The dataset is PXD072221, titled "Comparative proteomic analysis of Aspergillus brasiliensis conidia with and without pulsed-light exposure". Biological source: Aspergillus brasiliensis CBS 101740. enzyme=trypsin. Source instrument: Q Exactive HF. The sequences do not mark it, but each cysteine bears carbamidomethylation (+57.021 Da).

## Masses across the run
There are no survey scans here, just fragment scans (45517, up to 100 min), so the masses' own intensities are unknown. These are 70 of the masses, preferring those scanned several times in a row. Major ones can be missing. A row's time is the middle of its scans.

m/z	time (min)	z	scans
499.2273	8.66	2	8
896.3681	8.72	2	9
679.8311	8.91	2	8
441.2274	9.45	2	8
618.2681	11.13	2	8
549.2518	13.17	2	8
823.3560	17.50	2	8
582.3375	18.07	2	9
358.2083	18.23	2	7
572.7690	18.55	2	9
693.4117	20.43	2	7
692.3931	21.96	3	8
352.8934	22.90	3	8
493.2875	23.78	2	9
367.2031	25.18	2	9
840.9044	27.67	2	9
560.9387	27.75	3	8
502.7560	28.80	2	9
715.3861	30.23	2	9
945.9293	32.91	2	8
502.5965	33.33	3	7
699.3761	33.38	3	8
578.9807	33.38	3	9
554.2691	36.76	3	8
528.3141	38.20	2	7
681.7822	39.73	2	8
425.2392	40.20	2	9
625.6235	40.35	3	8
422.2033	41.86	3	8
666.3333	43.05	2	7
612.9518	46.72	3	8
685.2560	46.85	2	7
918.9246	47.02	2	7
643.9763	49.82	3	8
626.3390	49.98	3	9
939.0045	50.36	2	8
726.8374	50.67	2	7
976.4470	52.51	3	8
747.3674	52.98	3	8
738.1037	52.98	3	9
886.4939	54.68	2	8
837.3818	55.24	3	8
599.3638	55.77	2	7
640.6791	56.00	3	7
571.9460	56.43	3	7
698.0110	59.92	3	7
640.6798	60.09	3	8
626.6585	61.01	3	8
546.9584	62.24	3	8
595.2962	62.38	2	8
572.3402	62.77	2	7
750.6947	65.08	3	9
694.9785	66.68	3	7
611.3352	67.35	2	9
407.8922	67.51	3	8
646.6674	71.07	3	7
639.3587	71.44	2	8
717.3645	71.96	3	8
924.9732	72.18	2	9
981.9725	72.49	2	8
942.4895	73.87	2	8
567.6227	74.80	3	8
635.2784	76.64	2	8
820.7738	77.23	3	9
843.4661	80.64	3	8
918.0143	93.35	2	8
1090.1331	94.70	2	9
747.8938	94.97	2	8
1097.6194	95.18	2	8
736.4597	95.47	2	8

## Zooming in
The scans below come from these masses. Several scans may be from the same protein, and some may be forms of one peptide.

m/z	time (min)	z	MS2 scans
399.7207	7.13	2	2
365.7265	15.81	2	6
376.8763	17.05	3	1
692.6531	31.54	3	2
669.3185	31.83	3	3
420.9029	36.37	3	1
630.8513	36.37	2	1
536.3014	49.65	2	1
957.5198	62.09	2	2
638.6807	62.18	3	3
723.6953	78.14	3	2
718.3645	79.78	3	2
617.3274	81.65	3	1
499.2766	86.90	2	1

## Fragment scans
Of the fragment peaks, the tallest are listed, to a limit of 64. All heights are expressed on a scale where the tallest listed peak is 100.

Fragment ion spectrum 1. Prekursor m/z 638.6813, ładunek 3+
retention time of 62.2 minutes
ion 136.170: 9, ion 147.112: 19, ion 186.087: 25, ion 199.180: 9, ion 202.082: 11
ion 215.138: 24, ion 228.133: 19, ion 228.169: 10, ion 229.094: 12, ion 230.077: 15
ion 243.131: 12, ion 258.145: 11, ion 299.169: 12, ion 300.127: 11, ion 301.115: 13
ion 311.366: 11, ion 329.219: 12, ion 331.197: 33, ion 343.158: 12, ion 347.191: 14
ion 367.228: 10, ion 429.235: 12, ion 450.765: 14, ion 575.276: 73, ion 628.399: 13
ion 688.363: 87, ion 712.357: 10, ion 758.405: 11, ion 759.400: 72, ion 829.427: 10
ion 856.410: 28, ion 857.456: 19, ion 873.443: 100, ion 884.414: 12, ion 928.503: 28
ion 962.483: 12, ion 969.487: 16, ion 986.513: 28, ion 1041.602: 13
Best candidate: VKTSVLNDALNAINNAEK
Est. probability: 99%
Identified fragments: 873.44 y8+, 688.36 y6+, 575.28 y5+, 759.40 y7+, 928.50 b9+, 856.41 y8-NH3+, 986.51 y9+, 186.09 internal-NA, 857.46 b8+, 147.11 y1+, 228.13 internal-LN, 969.49 y9-NH3+, 230.08 internal-ND, 347.19 y3+, 1041.60 b10+, 301.12 internal-NDA, 628.40 b6+, 429.24 b8++, 229.09 internal-NN, 329.22 b3+, 299.17 internal-ALN, 343.16 internal-LND, 202.08 internal-ND-CO, 258.15 y2-H2O+, 300.13 internal-NNA, 228.17 b2+

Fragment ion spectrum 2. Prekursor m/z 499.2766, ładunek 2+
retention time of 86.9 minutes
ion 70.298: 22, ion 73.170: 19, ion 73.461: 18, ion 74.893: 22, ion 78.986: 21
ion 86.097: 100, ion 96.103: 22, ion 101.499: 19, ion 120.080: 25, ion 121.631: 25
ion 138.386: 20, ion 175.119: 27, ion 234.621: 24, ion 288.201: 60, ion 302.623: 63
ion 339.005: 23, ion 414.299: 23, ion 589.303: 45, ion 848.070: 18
Best candidate: (-17.03)-QLALWDIR
Est. probability: 90%
Identified fragments: 86.10 immonium L/I, 288.20 y2+, 589.30 y4+, 175.12 y1+

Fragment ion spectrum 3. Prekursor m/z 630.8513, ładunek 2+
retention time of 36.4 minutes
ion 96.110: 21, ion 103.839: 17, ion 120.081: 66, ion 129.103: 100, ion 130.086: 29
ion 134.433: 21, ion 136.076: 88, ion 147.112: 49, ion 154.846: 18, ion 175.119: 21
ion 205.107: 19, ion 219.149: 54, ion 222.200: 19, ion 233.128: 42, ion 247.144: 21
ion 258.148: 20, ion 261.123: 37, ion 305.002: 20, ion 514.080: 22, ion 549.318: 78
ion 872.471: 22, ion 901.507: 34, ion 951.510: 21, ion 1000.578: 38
Best candidate: YPVQLRDLEK
Est. probability: 99%
Identified fragments: 129.10 y1-H2O+, 136.08 immonium Y, 549.32 y9++, 147.11 y1+, 233.13 a2+, 1000.58 y8+, 261.12 b2+, 901.51 y7+, 130.09 y1-NH3+, 872.47 b7+, 258.15 y2-H2O+

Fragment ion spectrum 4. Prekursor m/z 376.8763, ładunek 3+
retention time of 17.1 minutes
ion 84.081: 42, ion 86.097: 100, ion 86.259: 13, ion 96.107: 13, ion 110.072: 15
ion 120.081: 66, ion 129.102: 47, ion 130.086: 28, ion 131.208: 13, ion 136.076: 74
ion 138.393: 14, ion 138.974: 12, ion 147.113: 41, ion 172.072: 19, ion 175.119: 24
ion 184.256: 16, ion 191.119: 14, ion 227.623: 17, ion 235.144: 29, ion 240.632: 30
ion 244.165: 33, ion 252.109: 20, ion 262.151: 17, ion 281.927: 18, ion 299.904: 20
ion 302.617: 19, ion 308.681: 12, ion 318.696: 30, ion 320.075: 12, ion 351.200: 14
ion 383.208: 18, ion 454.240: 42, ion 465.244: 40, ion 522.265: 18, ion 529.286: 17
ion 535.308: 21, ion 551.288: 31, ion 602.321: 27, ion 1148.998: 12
Best candidate: APREPINGFK
Est. probability: 95%
Identified fragments: 86.10 immonium L/I, 120.08 immonium F, 129.10 y1-H2O+, 454.24 b4+, 84.08 immonium K-NH3, 147.11 y1+, 465.24 y4+, 551.29 b5+, 130.09 y1-NH3+, 227.62 b4++, 529.29 y9++, 351.20 y3+

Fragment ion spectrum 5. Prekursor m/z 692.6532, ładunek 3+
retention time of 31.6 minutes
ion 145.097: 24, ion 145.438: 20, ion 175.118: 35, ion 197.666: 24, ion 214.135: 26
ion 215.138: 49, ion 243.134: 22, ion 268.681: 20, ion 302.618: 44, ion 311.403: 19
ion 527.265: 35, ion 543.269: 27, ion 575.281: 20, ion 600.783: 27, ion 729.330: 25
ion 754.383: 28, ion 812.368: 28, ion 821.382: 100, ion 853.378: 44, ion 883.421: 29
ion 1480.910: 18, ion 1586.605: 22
Best candidate: unidentified

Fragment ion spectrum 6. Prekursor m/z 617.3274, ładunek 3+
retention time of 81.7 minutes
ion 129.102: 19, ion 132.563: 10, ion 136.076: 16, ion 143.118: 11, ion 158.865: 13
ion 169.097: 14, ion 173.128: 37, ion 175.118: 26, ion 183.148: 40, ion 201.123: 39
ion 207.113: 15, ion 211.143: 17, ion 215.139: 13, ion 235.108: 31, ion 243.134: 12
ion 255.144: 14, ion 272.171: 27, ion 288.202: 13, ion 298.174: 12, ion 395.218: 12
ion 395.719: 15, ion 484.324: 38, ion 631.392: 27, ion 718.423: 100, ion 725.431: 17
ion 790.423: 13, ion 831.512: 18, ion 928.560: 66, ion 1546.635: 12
Best candidate: TVNDSYIEPISFIVPR
Est. probability: 99%
Identified fragments: 718.42 y6+, 928.56 y8+, 183.15 internal-PI-CO, 201.12 b2+, 484.32 y4+, 173.13 a2+, 235.11 internal-SF, 631.39 y5+, 272.17 y2+, 175.12 y1+, 831.51 y7+, 211.14 internal-PI, 136.08 immonium Y, 207.11 internal-SF-CO, 255.14 y2-NH3+, 215.14 internal-IE-CO, 298.17 internal-PIS, 243.13 internal-IE

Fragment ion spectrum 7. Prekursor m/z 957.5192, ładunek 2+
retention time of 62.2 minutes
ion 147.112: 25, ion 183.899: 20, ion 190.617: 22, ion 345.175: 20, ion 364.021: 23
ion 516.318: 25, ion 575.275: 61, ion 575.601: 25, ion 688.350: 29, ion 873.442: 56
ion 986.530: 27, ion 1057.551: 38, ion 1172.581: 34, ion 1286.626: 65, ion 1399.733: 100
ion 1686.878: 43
The same neutral mass as scan 1, at another charge and at about the same time. Recurring here: that scan's y1+, y5+, y6+, y8+ and y9+.
Best candidate: VKTSVLNDALNAINNAEK
Est. probability: 99%
Identified fragments: 1399.73 y13+, 1286.63 y12+, 575.28 y5+, 873.44 y8+, 1686.88 y16+, 1057.55 y10+, 1172.58 y11+, 688.35 y6+, 986.53 y9+, 147.11 y1+

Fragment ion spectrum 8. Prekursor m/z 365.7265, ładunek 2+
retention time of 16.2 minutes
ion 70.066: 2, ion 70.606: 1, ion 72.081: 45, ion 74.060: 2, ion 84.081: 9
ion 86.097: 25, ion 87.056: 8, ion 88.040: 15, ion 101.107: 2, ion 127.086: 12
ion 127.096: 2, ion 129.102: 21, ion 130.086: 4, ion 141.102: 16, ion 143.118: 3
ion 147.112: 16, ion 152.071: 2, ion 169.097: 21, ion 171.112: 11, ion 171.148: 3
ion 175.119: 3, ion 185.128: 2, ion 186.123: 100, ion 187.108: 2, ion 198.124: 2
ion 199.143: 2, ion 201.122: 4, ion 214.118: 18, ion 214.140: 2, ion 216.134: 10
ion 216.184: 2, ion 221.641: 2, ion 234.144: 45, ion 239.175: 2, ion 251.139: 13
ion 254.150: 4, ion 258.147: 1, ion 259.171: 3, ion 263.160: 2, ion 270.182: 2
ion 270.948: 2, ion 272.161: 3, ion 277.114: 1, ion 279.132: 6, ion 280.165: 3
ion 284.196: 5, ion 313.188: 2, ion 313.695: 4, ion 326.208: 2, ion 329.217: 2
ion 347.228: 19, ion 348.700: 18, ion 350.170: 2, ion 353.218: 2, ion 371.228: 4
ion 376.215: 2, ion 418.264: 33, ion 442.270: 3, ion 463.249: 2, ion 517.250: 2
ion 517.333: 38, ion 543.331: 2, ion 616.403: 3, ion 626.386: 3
Best candidate: NVVALSK
Est. probability: 99%
Identified fragments: 186.12 a2+, 234.14 y2+, 72.08 immonium V, 517.33 y5+, 418.26 y4+, 86.10 immonium L/I, 129.10 y1-H2O+, 347.23 y3+, 214.12 b2+, 147.11 y1+, 171.11 internal-VA, 216.13 y2-H2O+, 84.08 immonium K-NH3, 87.06 a1+, 284.20 internal-VAL, 130.09 y1-NH3+, 254.15 internal-ALS-H2O, 201.12 y4-NH3++, 371.23 internal-VALS, 143.12 internal-VA-CO, 259.17 y5++, 171.15 internal-VV-CO, 616.40 y6+, 272.16 internal-ALS, 329.22 y3-H2O+, 199.14 internal-VV, 185.13 internal-AL, 313.19 b3+, 270.18 internal-VVA, 101.11 immonium K

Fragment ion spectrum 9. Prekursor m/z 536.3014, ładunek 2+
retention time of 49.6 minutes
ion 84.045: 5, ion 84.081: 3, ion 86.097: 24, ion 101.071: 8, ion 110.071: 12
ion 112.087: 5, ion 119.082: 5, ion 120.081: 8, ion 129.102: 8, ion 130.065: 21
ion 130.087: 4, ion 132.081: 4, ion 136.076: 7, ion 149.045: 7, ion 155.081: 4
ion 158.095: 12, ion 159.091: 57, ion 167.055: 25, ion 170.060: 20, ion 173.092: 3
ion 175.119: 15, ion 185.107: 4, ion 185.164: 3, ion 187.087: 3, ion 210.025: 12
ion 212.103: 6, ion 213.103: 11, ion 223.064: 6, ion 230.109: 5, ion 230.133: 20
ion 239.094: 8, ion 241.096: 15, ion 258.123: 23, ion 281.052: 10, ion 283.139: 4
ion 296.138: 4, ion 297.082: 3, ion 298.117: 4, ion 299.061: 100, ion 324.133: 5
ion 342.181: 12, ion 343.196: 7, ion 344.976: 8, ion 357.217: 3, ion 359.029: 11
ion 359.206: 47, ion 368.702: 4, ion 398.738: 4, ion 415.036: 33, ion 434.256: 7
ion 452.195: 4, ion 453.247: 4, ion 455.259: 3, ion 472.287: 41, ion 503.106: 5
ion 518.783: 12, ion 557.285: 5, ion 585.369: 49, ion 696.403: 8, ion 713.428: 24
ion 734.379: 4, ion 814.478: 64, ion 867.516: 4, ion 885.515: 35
Best candidate: WATQLLPSR
Est. probability: 99%
Identified fragments: 814.48 y7+, 159.09 immonium W, 585.37 y5+, 359.21 y3+, 472.29 y4+, 885.52 y8+, 86.10 immonium L/I, 713.43 y6+, 258.12 b2+, 175.12 y1+, 158.10 y1-NH3+, 342.18 y3-NH3+, 696.40 y6-NH3+, 101.07 immonium Q, 343.20 internal-TQL, 434.26 y8-H2O++, 112.09 immonium R-NH3, 84.05 immonium Q-NH3, 398.74 y7-H2O++, 867.52 y8-H2O+, 155.08 internal-AT-H2O, 173.09 internal-AT, 455.26 y4-NH3+, 357.22 y6++

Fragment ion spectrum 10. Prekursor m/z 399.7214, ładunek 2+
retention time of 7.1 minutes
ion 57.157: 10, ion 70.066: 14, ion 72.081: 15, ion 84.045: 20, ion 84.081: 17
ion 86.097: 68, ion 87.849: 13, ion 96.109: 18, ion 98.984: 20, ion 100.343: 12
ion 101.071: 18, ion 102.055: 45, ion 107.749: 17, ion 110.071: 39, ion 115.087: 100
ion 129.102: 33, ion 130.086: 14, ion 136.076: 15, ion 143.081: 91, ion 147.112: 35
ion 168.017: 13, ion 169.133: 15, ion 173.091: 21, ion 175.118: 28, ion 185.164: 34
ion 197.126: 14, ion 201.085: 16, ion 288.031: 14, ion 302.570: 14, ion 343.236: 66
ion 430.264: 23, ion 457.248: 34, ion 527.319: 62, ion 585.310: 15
Best candidate: AAEPSPVK
Est. probability: 90%
Identified fragments: 115.09 a2+, 143.08 b2+, 343.24 y3+, 527.32 y5+, 102.06 immonium E, 147.11 y1+, 129.10 y1-H2O+, 430.26 y4+, 173.09 internal-AE-CO, 84.05 immonium E-H2O, 84.08 immonium K-NH3, 201.09 internal-AE, 72.08 immonium V, 70.07 immonium P, 130.09 y1-NH3+

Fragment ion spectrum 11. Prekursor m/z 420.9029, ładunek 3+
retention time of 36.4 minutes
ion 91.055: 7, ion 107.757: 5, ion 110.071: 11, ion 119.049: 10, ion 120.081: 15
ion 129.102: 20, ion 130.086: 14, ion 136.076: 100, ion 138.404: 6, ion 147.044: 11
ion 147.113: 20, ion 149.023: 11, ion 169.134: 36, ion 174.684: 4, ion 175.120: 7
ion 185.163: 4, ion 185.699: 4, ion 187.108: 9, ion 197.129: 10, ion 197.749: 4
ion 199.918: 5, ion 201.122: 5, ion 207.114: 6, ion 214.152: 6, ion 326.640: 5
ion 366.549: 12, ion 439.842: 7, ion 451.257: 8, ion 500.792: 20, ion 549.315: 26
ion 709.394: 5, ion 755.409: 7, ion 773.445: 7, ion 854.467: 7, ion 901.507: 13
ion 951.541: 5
Same neutral mass as scan 3, at another charge and at about the same time. The peaks in common include scan 3's y1+, y7+ and y9++.
Best candidate: YPVQLRDLEK
Est. probability: 99%
Identified fragments: 136.08 immonium Y, 169.13 internal-PV-CO, 549.32 y9++, 129.10 y1-H2O+, 500.79 y8++, 147.11 y1+, 130.09 y1-NH3+, 901.51 y7+, 366.55 y9+++, 197.13 internal-PV, 451.26 y7++, 773.45 y6+, 709.39 internal-PVQLRD

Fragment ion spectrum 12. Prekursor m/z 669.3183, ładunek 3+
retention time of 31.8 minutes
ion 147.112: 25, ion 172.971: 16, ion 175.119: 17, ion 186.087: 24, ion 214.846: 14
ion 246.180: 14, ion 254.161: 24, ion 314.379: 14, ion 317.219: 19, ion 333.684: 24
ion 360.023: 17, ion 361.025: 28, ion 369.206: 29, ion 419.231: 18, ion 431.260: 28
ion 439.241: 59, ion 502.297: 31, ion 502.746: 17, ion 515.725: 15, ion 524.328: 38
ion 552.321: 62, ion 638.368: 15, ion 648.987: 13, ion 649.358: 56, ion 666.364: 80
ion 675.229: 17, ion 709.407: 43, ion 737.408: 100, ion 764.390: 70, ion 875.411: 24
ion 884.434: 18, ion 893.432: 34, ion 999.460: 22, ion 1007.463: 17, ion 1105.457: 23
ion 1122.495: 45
Best candidate: RPGQINAM(+15.99)DNEDFANAVK
Est. probability: 99%
Identified fragments: 737.41 b7+, 666.36 b6+, 764.39 y7+, 552.32 b5+, 439.24 b4+, 649.36 y6+, 1122.50 y10+, 709.41 a7+, 524.33 a5+, 893.43 y8+, 502.30 y5+, 369.21 b7++, 431.26 y4+, 147.11 y1+, 254.16 b2+, 333.68 b6++, 186.09 internal-GQ, 875.41 y8-H2O+, 999.46 b9+, 317.22 y3+, 884.43 b8+, 1007.46 y9+, 638.37 a6+, 246.18 y2+

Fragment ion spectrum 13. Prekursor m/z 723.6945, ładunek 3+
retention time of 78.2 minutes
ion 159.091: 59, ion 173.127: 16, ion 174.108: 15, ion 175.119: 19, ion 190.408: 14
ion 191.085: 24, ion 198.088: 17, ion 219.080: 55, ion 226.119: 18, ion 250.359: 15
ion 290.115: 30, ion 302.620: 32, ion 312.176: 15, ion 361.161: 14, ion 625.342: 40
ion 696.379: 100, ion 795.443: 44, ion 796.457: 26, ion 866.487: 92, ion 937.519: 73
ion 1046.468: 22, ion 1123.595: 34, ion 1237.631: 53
Best candidate: M(+15.99)AAAGCQLLNWAAVAAEIHR
Est. probability: 99%
Identified fragments: 696.38 y6+, 866.49 y8+, 937.52 y9+, 159.09 immonium W, 219.08 b2+, 1237.63 y11+, 795.44 y7+, 625.34 y5+, 1123.60 y10+, 290.12 b3+, 191.09 a2+, 1046.47 b10+, 175.12 y1+, 226.12 b3-CH4SO+, 312.18 y2+, 361.16 b4+

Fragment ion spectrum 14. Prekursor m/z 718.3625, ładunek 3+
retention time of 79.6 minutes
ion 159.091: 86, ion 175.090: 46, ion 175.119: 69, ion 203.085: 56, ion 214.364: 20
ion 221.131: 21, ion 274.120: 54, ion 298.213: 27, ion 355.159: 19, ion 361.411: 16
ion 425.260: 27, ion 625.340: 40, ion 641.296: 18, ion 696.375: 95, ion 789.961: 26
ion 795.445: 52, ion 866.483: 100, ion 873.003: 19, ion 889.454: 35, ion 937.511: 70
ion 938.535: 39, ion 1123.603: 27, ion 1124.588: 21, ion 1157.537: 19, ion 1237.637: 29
Against scan 13, the neutral mass is about 16.00 Da lighter. The peaks in common include that scan's y1+, y5+, y6+, y7+, y8+, y9+, y10+ and y11+. Moved by the same mass: that scan's b2+ to 203.09, b3+ to 274.12.
Best candidate: MAAAGCQLLNWAAVAAEIHR
Est. probability: 99%
Identified fragments: 866.48 y8+, 696.38 y6+, 159.09 immonium W, 937.51 y9+, 175.12 y1+, 203.09 b2+, 274.12 b3+, 795.45 y7+, 175.09 a2+, 625.34 y5+, 1237.64 y11+, 425.26 y3+, 1123.60 y10+

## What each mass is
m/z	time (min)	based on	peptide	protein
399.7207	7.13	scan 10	AAEPSPVK	Coronin (A0A1L9UYF9)
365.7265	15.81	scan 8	NVVALSK	Isochorismatase-like domain-containing protein (A0A1L9UFA3)
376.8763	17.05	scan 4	APREPINGFK	Coronin (A0A1L9UYF9)
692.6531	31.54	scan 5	unknown	-
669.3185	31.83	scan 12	RPGQINAM(+15.99)DNEDFANAVK	Isochorismatase-like domain-containing protein (A0A1L9UFA3)
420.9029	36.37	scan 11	YPVQLRDLEK	40S ribosomal protein S22 (A0A1L9URM4)
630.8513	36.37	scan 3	YPVQLRDLEK	40S ribosomal protein S22 (A0A1L9URM4)
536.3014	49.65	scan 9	WATQLLPSR	40S ribosomal protein S22 (A0A1L9URM4)
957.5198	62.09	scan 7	VKTSVLNDALNAINNAEK	40S ribosomal protein S22 (A0A1L9URM4)
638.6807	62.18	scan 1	VKTSVLNDALNAINNAEK	40S ribosomal protein S22 (A0A1L9URM4)
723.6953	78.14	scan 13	M(+15.99)AAAGCQLLNWAAVAAEIHR	Isochorismatase-like domain-containing protein (A0A1L9UFA3)
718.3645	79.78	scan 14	MAAAGCQLLNWAAVAAEIHR	Isochorismatase-like domain-containing protein (A0A1L9UFA3)
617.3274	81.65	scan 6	TVNDSYIEPISFIVPR	Coronin (A0A1L9UYF9)
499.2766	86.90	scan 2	(-17.03)-QLALWDIR	Coronin (A0A1L9UYF9)

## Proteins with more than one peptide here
- Scans 1, 3, 7, 9 and 11: 3 peptides of 40S ribosomal protein S22 (ASPBRDRAFT_72679, A0A1L9URM4). These scans cover residues 2-19 and 79-97 of its 130 residues.
- Scans 2, 4, 6 and 10: 4 peptides of Coronin (ASPBRDRAFT_665186, A0A1L9UYF9). These scans cover residues 251-268, 344-359 and 433-440 of its 595 residues.
- Scans 8, 12, 13 and 14: 3 peptides of Isochorismatase-like domain-containing protein (ASPBRDRAFT_66469, A0A1L9UFA3). These scans cover residues 39-45, 84-101 and 155-174 of its 209 residues.